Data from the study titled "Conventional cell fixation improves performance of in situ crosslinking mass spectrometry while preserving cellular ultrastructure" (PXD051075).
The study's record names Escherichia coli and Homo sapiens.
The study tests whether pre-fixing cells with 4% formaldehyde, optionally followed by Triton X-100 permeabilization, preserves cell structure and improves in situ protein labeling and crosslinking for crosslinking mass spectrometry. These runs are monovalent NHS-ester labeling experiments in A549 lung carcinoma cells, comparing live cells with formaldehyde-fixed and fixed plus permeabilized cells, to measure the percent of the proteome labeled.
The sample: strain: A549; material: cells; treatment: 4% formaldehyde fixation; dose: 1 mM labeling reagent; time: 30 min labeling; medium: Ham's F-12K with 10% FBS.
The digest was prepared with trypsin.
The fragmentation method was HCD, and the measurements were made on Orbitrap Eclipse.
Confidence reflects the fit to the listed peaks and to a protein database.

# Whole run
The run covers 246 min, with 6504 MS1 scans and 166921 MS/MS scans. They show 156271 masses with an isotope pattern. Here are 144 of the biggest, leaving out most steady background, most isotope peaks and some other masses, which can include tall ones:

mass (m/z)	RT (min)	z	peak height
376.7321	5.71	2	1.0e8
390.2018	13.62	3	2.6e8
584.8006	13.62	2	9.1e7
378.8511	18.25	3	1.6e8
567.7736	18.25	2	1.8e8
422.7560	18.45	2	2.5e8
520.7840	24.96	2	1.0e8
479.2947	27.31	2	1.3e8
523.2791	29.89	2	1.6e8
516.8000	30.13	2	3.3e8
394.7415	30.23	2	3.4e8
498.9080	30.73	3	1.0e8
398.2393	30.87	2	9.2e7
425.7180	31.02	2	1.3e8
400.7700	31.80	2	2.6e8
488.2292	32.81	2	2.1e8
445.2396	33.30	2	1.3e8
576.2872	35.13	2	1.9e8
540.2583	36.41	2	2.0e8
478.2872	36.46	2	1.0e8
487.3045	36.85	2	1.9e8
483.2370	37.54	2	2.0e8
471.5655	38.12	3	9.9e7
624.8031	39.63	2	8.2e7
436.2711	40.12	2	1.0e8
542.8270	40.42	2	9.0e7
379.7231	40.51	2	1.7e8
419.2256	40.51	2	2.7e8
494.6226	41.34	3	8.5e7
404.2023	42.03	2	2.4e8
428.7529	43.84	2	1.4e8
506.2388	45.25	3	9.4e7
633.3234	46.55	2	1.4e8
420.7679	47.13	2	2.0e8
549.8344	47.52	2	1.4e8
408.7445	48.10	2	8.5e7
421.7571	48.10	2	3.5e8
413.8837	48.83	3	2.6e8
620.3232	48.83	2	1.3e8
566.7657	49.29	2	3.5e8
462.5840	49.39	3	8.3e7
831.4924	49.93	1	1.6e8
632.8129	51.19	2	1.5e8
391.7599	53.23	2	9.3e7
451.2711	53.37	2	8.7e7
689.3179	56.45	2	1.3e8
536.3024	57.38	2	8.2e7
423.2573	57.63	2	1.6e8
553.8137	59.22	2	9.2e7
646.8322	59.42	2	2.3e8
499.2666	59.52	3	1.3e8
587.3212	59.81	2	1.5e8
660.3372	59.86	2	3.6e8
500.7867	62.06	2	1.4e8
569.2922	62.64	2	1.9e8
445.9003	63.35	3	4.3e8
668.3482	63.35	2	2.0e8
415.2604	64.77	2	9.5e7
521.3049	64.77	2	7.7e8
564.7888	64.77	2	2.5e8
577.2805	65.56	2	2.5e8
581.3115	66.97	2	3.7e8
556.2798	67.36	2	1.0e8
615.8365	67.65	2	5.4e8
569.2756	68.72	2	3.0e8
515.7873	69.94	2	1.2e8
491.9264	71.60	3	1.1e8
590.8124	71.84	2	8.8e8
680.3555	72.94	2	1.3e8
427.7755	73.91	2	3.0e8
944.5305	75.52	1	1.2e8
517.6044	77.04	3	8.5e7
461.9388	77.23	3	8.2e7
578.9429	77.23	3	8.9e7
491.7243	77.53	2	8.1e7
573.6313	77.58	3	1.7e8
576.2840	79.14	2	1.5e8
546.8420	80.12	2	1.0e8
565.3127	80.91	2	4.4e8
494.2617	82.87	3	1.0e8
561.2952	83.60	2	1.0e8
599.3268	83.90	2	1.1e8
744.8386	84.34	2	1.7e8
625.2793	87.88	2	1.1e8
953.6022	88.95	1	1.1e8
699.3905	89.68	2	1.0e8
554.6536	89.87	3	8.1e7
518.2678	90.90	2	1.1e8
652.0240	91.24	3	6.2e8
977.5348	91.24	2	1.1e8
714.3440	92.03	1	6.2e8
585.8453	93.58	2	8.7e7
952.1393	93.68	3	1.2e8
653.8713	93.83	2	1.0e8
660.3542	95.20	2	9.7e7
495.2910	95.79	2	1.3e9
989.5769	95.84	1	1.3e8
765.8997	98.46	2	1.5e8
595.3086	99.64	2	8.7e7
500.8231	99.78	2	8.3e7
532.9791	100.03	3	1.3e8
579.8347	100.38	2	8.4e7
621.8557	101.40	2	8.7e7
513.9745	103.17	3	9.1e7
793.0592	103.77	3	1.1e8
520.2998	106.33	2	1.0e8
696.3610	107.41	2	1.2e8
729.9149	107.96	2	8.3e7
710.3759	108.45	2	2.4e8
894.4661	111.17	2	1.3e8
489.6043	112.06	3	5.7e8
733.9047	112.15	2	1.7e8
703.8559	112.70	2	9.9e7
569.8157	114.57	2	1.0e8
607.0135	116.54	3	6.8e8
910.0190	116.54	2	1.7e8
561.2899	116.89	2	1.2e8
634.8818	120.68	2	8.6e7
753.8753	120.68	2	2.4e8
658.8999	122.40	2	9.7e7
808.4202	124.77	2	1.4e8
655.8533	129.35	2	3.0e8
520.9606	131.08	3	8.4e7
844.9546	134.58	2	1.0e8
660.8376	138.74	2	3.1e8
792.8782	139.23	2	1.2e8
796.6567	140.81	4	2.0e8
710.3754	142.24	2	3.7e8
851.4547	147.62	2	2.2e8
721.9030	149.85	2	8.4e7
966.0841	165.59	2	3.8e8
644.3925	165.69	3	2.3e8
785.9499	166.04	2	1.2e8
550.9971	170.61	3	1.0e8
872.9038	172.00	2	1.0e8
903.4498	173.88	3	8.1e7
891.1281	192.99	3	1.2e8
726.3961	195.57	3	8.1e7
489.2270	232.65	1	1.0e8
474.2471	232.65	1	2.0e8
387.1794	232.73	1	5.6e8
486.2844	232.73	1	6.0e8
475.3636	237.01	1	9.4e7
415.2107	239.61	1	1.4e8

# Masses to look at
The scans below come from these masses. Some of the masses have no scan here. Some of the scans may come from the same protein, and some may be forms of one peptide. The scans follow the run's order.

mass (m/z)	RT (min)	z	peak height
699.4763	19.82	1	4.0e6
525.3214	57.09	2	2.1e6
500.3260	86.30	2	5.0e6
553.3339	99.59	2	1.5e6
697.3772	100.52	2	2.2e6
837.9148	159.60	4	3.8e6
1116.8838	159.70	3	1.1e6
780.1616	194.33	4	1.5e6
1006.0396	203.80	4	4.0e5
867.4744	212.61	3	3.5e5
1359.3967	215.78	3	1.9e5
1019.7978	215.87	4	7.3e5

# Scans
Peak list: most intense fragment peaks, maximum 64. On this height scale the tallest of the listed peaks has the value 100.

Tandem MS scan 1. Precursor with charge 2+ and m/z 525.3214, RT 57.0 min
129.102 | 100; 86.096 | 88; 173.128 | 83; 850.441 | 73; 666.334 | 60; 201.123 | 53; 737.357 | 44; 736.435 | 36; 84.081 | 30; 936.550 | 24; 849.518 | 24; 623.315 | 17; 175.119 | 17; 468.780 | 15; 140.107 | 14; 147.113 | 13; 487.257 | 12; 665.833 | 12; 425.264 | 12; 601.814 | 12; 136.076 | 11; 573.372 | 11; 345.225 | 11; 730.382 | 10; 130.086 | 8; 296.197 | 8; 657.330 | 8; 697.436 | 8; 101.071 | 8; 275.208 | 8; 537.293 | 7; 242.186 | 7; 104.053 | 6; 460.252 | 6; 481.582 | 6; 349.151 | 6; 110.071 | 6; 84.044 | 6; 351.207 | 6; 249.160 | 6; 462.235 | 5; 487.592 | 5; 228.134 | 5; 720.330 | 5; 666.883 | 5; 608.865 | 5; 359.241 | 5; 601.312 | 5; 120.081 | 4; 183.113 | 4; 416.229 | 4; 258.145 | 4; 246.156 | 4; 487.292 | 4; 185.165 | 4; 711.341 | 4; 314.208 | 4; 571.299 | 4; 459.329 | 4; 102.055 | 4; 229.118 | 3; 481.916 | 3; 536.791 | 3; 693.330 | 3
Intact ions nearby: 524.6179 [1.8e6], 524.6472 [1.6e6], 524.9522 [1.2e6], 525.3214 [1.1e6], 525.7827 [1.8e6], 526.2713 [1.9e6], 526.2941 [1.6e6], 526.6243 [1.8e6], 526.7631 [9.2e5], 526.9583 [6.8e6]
Annotated peaks: y1-H2O (129.102) | Imm-L/I (86.096) | a2 (173.128) | b2 (201.123) | y6 (736.435) | Imm-K-NH3 (84.081) | y8 (936.550) | y7 (849.518) | y8^2 (468.780) | y1 (147.113) | y7^2 (425.264) | Imm-Y (136.076) | y5 (573.372) | y1-NH3 (130.086) | b3-H2O (296.197) | y2 (275.208) | internal LK (242.186) | internal YNA (349.151) | internal IYNA (462.235) | b2-H2O (183.113) | b3 (314.208) | y4 (459.329)
Sequence: LSIYNALKK
Confidence: secure
Other candidates: none in contention
Source protein: Plectin (PLEC, Q15149)
Another precursor seems to contribute: TVINYDVAR (2+), giving y1 (175.119) | y2 (246.156) | y3 (345.225) | y4 (460.252) | y5 (623.315) | y6 (737.357) | y7 (850.441)

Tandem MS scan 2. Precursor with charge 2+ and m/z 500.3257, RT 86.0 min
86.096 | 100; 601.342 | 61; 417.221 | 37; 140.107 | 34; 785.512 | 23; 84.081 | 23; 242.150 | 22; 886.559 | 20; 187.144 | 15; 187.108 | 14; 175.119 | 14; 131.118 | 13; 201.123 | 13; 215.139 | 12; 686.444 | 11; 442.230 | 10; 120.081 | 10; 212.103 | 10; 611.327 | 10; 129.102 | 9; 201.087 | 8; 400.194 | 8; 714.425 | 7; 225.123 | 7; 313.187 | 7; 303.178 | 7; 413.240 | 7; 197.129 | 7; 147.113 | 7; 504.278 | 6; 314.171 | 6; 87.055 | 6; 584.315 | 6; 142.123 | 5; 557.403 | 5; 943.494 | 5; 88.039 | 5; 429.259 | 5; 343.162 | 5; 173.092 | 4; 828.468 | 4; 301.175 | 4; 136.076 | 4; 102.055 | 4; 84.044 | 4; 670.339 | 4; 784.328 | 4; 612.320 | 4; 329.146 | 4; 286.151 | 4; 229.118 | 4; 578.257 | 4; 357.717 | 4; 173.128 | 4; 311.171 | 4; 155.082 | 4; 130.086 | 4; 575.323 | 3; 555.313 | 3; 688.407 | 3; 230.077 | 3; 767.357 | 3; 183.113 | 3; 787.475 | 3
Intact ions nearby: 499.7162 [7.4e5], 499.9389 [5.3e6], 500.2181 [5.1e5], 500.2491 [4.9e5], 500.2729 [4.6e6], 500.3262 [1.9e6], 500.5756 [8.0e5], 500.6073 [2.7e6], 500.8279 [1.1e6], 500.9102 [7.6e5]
Annotated peaks: Imm-L/I (86.096) | y6 (785.512) | Imm-K-NH3 (84.081) | y7 (886.559) | a2 (187.144) | b2 (215.139) | y5 (686.444) | y1-H2O (129.102) | internal VEK[Propionyl] (413.240) | b2-H2O (197.129) | y1 (147.113) | y4 (557.403) | Imm-E (102.055) | Imm-E-H2O (84.044) | y1-NH3 (130.086)
Sequence: ITVEK[Propionyl]IIK
Confidence: probable
Other candidates: none in contention
Source protein: Plectin (PLEC, Q15149)

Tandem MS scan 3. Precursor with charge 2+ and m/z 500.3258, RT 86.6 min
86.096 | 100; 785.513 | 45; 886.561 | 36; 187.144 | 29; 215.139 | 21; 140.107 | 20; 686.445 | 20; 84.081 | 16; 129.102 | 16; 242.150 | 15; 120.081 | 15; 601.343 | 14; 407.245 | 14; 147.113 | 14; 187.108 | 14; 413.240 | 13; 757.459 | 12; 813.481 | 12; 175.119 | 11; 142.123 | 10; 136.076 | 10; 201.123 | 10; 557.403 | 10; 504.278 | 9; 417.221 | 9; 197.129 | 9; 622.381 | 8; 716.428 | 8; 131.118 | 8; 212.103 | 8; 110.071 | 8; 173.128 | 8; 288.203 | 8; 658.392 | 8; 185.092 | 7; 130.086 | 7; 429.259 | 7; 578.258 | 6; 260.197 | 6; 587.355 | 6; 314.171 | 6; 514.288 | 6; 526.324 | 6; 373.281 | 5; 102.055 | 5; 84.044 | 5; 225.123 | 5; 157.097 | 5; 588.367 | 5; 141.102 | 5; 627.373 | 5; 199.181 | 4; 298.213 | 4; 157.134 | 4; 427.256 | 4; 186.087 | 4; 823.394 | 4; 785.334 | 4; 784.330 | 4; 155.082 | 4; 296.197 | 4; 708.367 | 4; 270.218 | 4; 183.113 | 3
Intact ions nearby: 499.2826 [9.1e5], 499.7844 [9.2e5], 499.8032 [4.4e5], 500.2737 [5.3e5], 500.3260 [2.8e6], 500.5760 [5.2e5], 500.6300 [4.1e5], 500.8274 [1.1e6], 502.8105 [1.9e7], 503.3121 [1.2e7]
The same precursor as scan 2. Shared peaks include that scan's b2, y1, y4, y5, y6 and y7.
Annotated peaks: Imm-L/I (86.096) | y6 (785.513) | y7 (886.561) | a2 (187.144) | b2 (215.139) | y5 (686.445) | Imm-K-NH3 (84.081) | y1-H2O (129.102) | y1 (147.113) | internal VEK[Propionyl] (413.240) | internal TV (201.123) | y4 (557.403) | b2-H2O (197.129) | internal TV-CO (173.128) | y1-NH3 (130.086) | y2 (260.197) | internal EK[Propionyl] (314.171) | internal TVEK[Propionyl] (514.288) | internal VEK[Propionyl]I (526.324) | y3 (373.281) | Imm-E (102.055) | Imm-E-H2O (84.044) | b5 (627.373) | internal K[Propionyl]I (298.213) | internal EK[Propionyl]I (427.256) | b3-H2O (296.197) | internal K[Propionyl]I-CO (270.218) | internal TV-H2O (183.113)
Sequence: ITVEK[Propionyl]IIK
Confidence: probable
Other candidates: none in contention
Source protein: Plectin (PLEC, Q15149)

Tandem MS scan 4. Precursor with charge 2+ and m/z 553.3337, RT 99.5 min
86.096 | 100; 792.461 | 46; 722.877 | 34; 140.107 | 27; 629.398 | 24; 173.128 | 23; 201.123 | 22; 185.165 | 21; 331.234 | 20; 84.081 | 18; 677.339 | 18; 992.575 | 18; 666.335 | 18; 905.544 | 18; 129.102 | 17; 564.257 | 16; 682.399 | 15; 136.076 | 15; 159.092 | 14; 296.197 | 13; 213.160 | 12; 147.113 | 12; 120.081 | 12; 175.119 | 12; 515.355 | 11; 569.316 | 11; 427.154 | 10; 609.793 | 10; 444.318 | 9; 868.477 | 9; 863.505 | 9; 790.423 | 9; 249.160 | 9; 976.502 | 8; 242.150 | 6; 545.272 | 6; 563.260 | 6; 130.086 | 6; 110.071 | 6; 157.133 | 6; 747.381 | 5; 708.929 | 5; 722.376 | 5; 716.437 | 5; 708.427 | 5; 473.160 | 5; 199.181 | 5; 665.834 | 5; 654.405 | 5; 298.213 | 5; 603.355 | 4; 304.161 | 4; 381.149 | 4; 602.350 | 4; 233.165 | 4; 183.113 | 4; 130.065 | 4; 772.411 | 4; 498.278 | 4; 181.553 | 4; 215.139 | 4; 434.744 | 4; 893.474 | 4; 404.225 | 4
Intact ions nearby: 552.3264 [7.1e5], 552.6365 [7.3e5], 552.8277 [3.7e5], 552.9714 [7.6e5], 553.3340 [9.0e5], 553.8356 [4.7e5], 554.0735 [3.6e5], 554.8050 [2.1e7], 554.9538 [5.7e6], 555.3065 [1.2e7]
Against scan 1, the neutral mass is about 56.02 Da heavier. Recurring here: that scan's b2 and y1. Shifted by that mass: that scan's y2 to 331.234, y4 to 515.355, y5 to 629.398, y6 to 792.461, y7 to 905.544.
Annotated peaks: Imm-L/I (86.096) | y6 (792.461) | y5 (629.398) | a2 (173.128) | b2 (201.123) | y2 (331.234) | Imm-K-NH3 (84.081) | y8 (992.575) | y7 (905.544) | y1-H2O (129.102) | Imm-Y (136.076) | b3-H2O (296.197) | y1 (147.113) | y4 (515.355) | y3 (444.318) | y1-NH3 (130.086) | internal LK[Propionyl] (298.213) | b2-H2O (183.113)
Sequence: LSIYNALK[Propionyl]K
Confidence: probable
Other candidates: none in contention
Source protein: Plectin (PLEC, Q15149)

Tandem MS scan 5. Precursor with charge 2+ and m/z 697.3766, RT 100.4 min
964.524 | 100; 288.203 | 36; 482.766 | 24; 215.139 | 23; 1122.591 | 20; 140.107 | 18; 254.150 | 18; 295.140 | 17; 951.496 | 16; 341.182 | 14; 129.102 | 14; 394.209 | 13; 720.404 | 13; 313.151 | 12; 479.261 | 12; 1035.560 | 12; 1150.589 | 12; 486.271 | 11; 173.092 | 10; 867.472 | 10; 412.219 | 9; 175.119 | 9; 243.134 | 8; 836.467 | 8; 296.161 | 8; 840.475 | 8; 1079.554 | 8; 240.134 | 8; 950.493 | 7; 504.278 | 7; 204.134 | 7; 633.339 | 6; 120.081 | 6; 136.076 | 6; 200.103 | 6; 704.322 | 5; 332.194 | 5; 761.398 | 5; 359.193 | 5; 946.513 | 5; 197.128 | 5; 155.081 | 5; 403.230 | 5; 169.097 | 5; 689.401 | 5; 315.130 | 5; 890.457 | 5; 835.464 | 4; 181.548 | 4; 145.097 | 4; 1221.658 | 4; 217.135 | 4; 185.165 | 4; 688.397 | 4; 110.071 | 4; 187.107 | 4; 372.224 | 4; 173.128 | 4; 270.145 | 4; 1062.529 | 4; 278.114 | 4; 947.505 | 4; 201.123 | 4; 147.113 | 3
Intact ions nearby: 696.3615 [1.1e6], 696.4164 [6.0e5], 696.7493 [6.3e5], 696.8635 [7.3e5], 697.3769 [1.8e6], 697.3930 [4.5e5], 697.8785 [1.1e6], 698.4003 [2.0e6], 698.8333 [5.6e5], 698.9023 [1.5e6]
Annotated peaks: y8 (964.524) | y8^2 (482.766) | y10 (1122.591) | b3-H2O (254.150) | b4-H2O (341.182) | y1-H2O (129.102) | y6 (720.404) | y4 (479.261) | y9 (1035.560) | internal PFGK[Propionyl] (486.271) | b2 (173.092) | y7 (867.472) | b5-H2O (412.219) | y2 (204.134) | internal PFGK[Propionyl]F (633.339) | Imm-F (120.081) | y3 (332.194) | internal PFGK[Propionyl]FQ (761.398) | b4 (359.193) | b2-H2O (155.081) | internal AP (169.097) | a2 (145.097) | y11 (1221.658) | y2-NH3 (187.107) | internal TV-CO (173.128) | y8-NH3 (947.505) | internal TV (201.123) | y1 (147.113)
Sequence: ATVSAPFGK[Propionyl]FQGK
Confidence: probable
Other candidates: none in contention
Source protein: Plectin (PLEC, Q15149)

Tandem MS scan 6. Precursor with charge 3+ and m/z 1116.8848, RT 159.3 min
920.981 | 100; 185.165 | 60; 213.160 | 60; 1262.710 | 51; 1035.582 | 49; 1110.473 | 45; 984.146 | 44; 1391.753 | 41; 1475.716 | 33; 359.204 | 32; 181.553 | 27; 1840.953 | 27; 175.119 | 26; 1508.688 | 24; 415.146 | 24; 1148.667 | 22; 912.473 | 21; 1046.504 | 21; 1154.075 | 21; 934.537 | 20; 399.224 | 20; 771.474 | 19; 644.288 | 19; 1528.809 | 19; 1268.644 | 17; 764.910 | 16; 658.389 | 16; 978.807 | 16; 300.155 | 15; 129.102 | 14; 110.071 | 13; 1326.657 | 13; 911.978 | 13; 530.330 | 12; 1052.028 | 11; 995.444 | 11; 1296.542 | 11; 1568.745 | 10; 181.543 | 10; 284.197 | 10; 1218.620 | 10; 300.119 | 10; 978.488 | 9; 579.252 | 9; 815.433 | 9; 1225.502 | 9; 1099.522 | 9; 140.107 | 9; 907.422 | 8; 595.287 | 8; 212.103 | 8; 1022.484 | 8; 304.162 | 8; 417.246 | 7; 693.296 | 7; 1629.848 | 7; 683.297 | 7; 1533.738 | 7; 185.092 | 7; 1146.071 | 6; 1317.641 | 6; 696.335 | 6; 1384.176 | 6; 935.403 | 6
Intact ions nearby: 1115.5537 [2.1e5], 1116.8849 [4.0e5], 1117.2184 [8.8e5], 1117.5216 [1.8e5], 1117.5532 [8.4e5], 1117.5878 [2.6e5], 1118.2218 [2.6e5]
Annotated peaks: y15^2 (920.981) | a2 (185.165) | b2 (213.160) | y10 (1262.710) | y8 (1035.582) | y11 (1391.753) | y25^2 (1475.716) | y15 (1840.953) | y1 (175.119) | b14 (1508.688) | internal DPSD (415.146) | y9 (1148.667) | y15-NH3^2 (912.473) | y19^2 (1154.075) | y7 (934.537) | b4 (399.224) | y6 (771.474) | internal PSDDTK (644.288) | y12 (1528.809) | y21^2 (1268.644) | y12^2 (764.910) | y5 (658.389) | internal LAD (300.155) | Imm-H (110.071) | y15-H2O^2 (911.978) | y4 (530.330) | y17^2 (1052.028) | y27^2 (1568.745) | b3 (284.197) | internal DPS (300.119) | y16^2 (978.488) | internal PNTHE (579.252) | y13^2 (815.433) | b11 (1099.522) | internal PN (212.103) | y26^3 (1022.484) | y2 (304.162) | y3 (417.246) | internal PNTHEN (693.296) | y13 (1629.848) | internal PS (185.092) | y22-NH3^2 (1317.641)
Sequence: VLADPSDDTKGFFDPNTHENLTYLQLLER
Confidence: secure
Other candidates: none in contention
Source protein: Plectin (PLEC, Q15149)

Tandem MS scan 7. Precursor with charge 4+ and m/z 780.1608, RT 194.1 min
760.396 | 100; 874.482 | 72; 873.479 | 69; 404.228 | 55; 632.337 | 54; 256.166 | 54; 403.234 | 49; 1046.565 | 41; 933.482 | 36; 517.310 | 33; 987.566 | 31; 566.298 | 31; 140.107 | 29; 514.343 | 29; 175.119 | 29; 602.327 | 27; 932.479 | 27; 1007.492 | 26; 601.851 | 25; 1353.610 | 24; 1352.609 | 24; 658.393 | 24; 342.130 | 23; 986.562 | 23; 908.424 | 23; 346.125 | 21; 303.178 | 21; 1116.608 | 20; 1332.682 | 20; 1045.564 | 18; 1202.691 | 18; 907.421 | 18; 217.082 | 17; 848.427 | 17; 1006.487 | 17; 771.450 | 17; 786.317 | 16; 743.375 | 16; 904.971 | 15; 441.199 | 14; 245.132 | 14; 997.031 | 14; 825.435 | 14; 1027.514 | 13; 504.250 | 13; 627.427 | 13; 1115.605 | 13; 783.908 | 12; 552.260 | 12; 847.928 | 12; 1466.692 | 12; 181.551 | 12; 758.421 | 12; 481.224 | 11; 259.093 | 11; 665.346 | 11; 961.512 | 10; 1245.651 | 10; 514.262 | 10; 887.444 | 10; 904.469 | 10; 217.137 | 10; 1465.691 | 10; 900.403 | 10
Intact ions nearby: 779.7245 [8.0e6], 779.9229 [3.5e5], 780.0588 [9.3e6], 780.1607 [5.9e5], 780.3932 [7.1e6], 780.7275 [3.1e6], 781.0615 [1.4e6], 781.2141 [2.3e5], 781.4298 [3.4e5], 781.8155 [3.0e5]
Annotated peaks: y1 (175.119) | y6 (602.327) | y17^2 iso1 (848.427) | y18^2 iso1 (904.971) | b7 (825.435) | b9 (1027.514) | y17^2 (847.928) | b9^2 (514.262) | y18^2 (904.469)
Sequence: K[Propionyl]DLLPSDMAVALLEAQAGTGHIIDPATSAR
Confidence: uncertain
Other candidates: none in contention
Source protein: Plectin (PLEC, Q15149), if the peptide is right

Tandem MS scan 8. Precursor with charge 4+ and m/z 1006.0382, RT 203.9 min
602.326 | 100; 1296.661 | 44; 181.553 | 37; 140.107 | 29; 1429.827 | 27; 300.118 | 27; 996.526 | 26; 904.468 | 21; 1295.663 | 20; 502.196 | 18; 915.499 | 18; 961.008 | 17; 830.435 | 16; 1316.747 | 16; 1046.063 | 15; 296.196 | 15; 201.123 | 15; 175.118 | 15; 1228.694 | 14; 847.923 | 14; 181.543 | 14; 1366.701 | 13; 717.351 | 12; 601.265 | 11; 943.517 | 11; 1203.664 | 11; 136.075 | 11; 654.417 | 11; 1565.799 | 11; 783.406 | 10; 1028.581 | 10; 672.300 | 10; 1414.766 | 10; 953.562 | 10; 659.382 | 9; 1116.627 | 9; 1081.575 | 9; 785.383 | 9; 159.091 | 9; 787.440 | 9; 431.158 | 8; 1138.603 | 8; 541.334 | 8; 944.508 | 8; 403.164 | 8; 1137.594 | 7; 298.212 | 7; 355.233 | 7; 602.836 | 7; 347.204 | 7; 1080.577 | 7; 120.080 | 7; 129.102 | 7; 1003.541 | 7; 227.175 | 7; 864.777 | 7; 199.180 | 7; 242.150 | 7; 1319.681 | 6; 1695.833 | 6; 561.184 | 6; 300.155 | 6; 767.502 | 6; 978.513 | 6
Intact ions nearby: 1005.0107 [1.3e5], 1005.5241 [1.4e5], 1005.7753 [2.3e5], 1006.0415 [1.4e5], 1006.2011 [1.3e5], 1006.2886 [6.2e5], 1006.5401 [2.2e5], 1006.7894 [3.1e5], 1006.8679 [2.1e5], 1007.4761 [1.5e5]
Annotated peaks: y6 (602.326) | y26^2 (1296.661) | b12 (1429.827) | internal PSD (300.118) | y20^2 (996.526) | y18^2 (904.468) | y13 (1295.663) | internal PSDMA (502.196) | y19^2 (961.008) | y8 (830.435) | b11 (1316.747) | y21^2 (1046.063) | b3-H2O (296.196) | b2 (201.123) | y1 (175.118) | y17^2 (847.923) | y14 (1366.701) | y7 (717.351) | internal PSDMAV (601.265) | y9 (943.517) | b10 (1203.664) | Imm-Y (136.075) | y16 (1565.799) | y16^2 (783.406) | y22^2 (1081.575) | internal PSDM (431.158) | y11 iso1 (1138.603) | y11 (1137.594) | internal ALL (298.212) | internal AVAL (355.233) | y10 (1080.577) | internal LL (227.175) | y26^3 (864.777) | internal LL-CO (199.180) | internal AVA (242.150) | y29^3 (978.513)
Sequence: LSIYNALK[Carbamidomethyl]KDLLPSDMAVALLEAQAGTGHIIDPATSAR
Confidence: outside chance
Other candidates: LSIYNALKK[Carbamidomethyl]DLLPSDMAVALLEAQAGTGHIIDPATSAR, outside chance; LSIYNALKKD[Carbamidomethyl]LLPSDMAVALLEAQAGTGHIIDPATSAR, outside chance
Too few site-determining ions to place the modification firmly.
Source protein: Plectin (PLEC, Q15149), if the peptide is right

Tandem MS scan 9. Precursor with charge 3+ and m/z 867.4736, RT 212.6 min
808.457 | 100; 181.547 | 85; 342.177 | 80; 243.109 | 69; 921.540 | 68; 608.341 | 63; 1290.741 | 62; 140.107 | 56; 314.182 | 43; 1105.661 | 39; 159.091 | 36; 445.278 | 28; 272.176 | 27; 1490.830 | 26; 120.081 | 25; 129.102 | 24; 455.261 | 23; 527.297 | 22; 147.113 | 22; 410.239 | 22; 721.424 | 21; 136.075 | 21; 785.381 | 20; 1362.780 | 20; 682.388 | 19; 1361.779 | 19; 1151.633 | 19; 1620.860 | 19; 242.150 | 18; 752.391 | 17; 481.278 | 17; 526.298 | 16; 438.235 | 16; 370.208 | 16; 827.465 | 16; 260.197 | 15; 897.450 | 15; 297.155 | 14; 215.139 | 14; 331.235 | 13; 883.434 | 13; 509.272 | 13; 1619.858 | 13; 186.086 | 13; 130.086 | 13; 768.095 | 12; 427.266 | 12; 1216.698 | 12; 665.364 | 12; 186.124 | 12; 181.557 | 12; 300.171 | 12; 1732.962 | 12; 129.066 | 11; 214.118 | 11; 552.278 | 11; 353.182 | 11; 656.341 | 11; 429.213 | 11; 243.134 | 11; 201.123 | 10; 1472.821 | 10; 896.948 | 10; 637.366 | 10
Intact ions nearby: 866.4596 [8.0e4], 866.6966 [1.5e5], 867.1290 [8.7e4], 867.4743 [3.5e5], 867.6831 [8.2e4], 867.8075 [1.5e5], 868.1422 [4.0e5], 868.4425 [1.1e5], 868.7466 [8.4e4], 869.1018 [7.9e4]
Annotated peaks: y7 (808.457) | b4 (342.177) | b3 (243.109) | y8 (921.540) | y5 (608.341) | y11 (1290.741) | a4 (314.182) | y9 (1105.661) | Imm-W (159.091) | y4 (445.278) | internal WL-CO (272.176) | y13 (1490.830) | y1-H2O (129.102) | b5 (455.261) | y1 (147.113) | y6 (721.424) | Imm-Y (136.075) | y12 iso1 (1362.780) | b8 (682.388) | y12 (1361.779) | y14 iso1 (1620.860) | internal IAG (242.150) | b6 (526.298) | b5-NH3 (438.235) | internal GQK[Propionyl] (370.208) | y2 (260.197) | internal LE-CO (215.139) | y3 (331.235) | b6-NH3 (509.272) | y14 (1619.858) | internal AN (186.086) | y1-NH3 (130.086) | y4-H2O (427.266) | y10-NH3 (1216.698) | b8-NH3 (665.364) | internal NV-CO (186.124) | internal WL (300.171) | y15 (1732.962) | b2 (129.066) | internal NV (214.118) | internal WLE (429.213) | internal LE (243.134) | internal LS (201.123) | y13-H2O (1472.821) | y11-NH3^2 (637.366)
Sequence: GANVIAGVWLEEAGQK[Propionyl]LSIYNALK
Confidence: probable
Other candidates: none in contention
Source protein: Plectin (PLEC, Q15149)

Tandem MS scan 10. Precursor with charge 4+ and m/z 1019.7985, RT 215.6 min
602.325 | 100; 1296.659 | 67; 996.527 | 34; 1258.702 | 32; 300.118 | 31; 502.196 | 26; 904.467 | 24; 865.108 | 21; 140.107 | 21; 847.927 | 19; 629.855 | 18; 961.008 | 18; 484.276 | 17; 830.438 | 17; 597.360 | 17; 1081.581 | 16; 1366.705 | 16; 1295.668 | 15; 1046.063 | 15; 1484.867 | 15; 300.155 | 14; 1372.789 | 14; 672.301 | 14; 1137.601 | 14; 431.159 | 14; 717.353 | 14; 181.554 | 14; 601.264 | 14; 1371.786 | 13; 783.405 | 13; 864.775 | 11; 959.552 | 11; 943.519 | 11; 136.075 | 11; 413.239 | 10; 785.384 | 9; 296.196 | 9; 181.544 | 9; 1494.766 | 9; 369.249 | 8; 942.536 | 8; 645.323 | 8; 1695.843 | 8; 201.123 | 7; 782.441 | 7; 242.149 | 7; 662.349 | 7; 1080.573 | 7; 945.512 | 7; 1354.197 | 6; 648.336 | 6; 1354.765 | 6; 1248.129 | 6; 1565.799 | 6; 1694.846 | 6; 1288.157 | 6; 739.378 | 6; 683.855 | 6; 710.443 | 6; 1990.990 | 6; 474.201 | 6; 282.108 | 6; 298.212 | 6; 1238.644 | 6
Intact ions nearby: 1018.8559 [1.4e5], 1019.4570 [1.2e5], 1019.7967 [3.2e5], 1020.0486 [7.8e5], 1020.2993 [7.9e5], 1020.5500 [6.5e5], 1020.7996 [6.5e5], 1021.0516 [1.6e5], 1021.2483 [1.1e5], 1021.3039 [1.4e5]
Annotated peaks: y6 (602.325) | y26^2 (1296.659) | y20^2 (996.527) | b10 (1258.702) | internal PSD (300.118) | internal PSDMA (502.196) | y18^2 (904.467) | y26^3 iso1 (865.108) | y17^2 (847.927) | b10^2 (629.855) | y19^2 (961.008) | internal K[Propionyl]K[Propionyl]D (484.276) | y8 (830.438) | internal LK[Propionyl]K[Propionyl]D (597.360) | y22^2 (1081.581) | y14 (1366.705) | y13 (1295.668) | y21^2 (1046.063) | b12 (1484.867) | internal K[Propionyl]D (300.155) | b11 iso1 (1372.789) | y11 (1137.601) | internal PSDM (431.159) | y7 (717.353) | internal PSDMAV (601.264) | b11 (1371.786) | y16^2 (783.405) | y26^3 (864.775) | b8 (959.552) | y9 (943.519) | Imm-Y (136.075) | internal K[Propionyl]DL (413.239) | b3-H2O (296.196) | y15 (1494.766) | internal K[Propionyl]K[Propionyl] (369.249) | b8-NH3 (942.536) | b6-NH3 (645.323) | y17 iso1 (1695.843) | b2 (201.123) | internal AVA (242.149) | b6 (662.349) | y10 (1080.573) | y13^2 (648.336) | b11-NH3 (1354.765) | y25^2 (1248.129) | y16 (1565.799) | y17 (1694.846) | y15-NH3^2 (739.378) | y14^2 (683.855) | internal PSD-H2O (282.108) | internal LK[Propionyl] (298.212) | y12 (1238.644)
Sequence: LSIYNALK[Propionyl]K[Propionyl]DLLPSDMAVALLEAQAGTGHIIDPATSAR
Confidence: probable
Other candidates: none in contention
Source protein: Plectin (PLEC, Q15149)

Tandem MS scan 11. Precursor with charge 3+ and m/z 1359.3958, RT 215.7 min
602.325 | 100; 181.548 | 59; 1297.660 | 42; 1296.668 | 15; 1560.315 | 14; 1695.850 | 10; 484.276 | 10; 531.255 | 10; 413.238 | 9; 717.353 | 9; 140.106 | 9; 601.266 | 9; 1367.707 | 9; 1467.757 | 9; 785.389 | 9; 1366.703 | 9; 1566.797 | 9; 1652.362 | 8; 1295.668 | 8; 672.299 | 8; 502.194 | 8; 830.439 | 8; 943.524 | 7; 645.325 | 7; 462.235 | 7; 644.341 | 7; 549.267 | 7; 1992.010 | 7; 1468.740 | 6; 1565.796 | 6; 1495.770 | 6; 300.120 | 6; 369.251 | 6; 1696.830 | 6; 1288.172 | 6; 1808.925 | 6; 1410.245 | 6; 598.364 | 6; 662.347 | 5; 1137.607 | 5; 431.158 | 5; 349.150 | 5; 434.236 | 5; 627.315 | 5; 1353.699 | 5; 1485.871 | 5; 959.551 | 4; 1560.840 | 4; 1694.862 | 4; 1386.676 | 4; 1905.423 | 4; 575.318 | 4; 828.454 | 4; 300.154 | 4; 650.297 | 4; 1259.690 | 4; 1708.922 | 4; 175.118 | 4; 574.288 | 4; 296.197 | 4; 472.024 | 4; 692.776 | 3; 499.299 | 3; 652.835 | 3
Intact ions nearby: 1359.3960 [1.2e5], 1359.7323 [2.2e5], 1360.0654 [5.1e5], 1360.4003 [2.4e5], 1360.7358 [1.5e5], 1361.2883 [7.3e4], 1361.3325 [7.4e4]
Annotated peaks: y6 (602.325) | y26^2 (1296.668) | internal K[Propionyl]K[Propionyl]D (484.276) | internal K[Propionyl]DL (413.238) | y7 (717.353) | internal PSDMAV (601.266) | y14 iso1 (1367.707) | y14 (1366.703) | y16 iso1 (1566.797) | y13 (1295.668) | internal PSDMA (502.194) | y8 (830.439) | y9 (943.524) | b6-NH3 (645.325) | internal IYNA (462.235) | b6-H2O (644.341) | y16 (1565.796) | internal PSD (300.120) | internal ALK[Propionyl] (369.251) | b6 (662.347) | y11 (1137.607) | internal PSDM (431.158) | internal YNA (349.150) | y4 (434.236) | precursor-NH3^3 (1353.699) | b8 (959.551) | y17 (1694.862) | y1 (175.118) | b5-NH3 (574.288) | b3-H2O (296.197)
Sequence: LSIYNALK[Propionyl]K[Propionyl]DLLPSDMAVALLEAQAGTGHIIDPATSAR
Confidence: uncertain
Other candidates: none in contention
Source protein: Plectin (PLEC, Q15149), if the peptide is right

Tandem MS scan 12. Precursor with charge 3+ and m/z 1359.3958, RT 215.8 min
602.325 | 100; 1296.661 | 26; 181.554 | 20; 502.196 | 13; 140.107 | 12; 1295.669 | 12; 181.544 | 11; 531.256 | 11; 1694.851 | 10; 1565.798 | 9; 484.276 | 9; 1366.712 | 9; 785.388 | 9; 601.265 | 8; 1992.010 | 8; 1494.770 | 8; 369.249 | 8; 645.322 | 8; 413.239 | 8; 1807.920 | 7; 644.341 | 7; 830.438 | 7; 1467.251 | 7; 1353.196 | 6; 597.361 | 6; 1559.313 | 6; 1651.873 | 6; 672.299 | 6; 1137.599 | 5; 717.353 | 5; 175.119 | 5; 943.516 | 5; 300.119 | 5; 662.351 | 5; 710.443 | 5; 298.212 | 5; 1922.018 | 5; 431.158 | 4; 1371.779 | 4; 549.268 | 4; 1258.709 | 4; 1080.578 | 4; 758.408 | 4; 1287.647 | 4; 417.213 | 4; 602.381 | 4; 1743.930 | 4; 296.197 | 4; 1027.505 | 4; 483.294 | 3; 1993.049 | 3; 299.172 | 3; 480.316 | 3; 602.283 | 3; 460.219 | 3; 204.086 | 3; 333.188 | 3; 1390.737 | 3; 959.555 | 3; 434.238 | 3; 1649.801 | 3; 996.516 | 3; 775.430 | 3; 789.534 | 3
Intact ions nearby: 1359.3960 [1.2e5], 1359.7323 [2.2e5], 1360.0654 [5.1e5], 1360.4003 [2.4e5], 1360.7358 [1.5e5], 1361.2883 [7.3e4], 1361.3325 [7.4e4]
The same neutral mass as scan 10, in a different charge state and at about the same time. Shared peaks include scan 10's y11, y13, y14, y15, y16, y17, y20^2 and y26^2.
Annotated peaks: y6 (602.325) | y26^2 (1296.661) | internal PSDMA (502.196) | y13 (1295.669) | y17 (1694.851) | y16 (1565.798) | internal K[Propionyl]K[Propionyl]D (484.276) | y14 (1366.712) | internal PSDMAV (601.265) | y15 (1494.770) | internal K[Propionyl]K[Propionyl] (369.249) | b6-NH3 (645.322) | internal K[Propionyl]DL (413.239) | y18 (1807.920) | b6-H2O (644.341) | y8 (830.438) | y29^2 (1467.251) | y27^2 (1353.196) | internal LK[Propionyl]K[Propionyl]D (597.361) | y30^2 (1559.313) | y11 (1137.599) | y7 (717.353) | y1 (175.119) | y9 (943.516) | internal PSD (300.119) | b6 (662.351) | internal LK[Propionyl] (298.212) | internal PSDM (431.158) | b11 (1371.779) | b10 (1258.709) | y10 (1080.578) | b7-NH3 (758.408) | y26-H2O^2 (1287.647) | y4-NH3 (417.213) | b3-H2O (296.197) | internal NALK[Propionyl] (483.294) | internal NAL (299.172) | y3 (333.188) | b8 (959.555) | y4 (434.238) | y20^2 (996.516) | b7 (775.430)
Sequence: LSIYNALK[Propionyl]K[Propionyl]DLLPSDMAVALLEAQAGTGHIIDPATSAR
Confidence: probable
Other candidates: none in contention
Source protein: Plectin (PLEC, Q15149)

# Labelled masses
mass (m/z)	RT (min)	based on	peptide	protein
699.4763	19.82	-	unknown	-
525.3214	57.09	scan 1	LSIYNALKK	PLEC
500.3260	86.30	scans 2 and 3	ITVEK[Propionyl]IIK	PLEC
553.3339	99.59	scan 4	LSIYNALK[Propionyl]K	PLEC
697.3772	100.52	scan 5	ATVSAPFGK[Propionyl]FQGK	PLEC
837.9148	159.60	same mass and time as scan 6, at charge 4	VLADPSDDTKGFFDPNTHENLTYLQLLER	PLEC
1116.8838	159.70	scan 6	VLADPSDDTKGFFDPNTHENLTYLQLLER	PLEC
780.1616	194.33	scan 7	K[Propionyl]DLLPSDMAVALLEAQAGTGHIIDPATSAR (only a guess)	PLEC, if the peptide is right
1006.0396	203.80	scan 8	LSIYNALK[Carbamidomethyl]KDLLPSDMAVALLEAQAGTGHIIDPATSAR (only a guess)	PLEC, if the peptide is right
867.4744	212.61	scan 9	GANVIAGVWLEEAGQK[Propionyl]LSIYNALK	PLEC
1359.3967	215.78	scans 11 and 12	LSIYNALK[Propionyl]K[Propionyl]DLLPSDMAVALLEAQAGTGHIIDPATSAR	PLEC
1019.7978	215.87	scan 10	LSIYNALK[Propionyl]K[Propionyl]DLLPSDMAVALLEAQAGTGHIIDPATSAR	PLEC

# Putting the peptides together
- Scans 1, 2, 3, 4, 5, 6, 9, 10 and 12: 6 peptides of Plectin (PLEC, Q15149). These scans cover residues 2979-3007, 3045-3057, 3087-3094 and 3159-3212 of its 4684 residues. Scans 7, 8 and 11 may belong here too.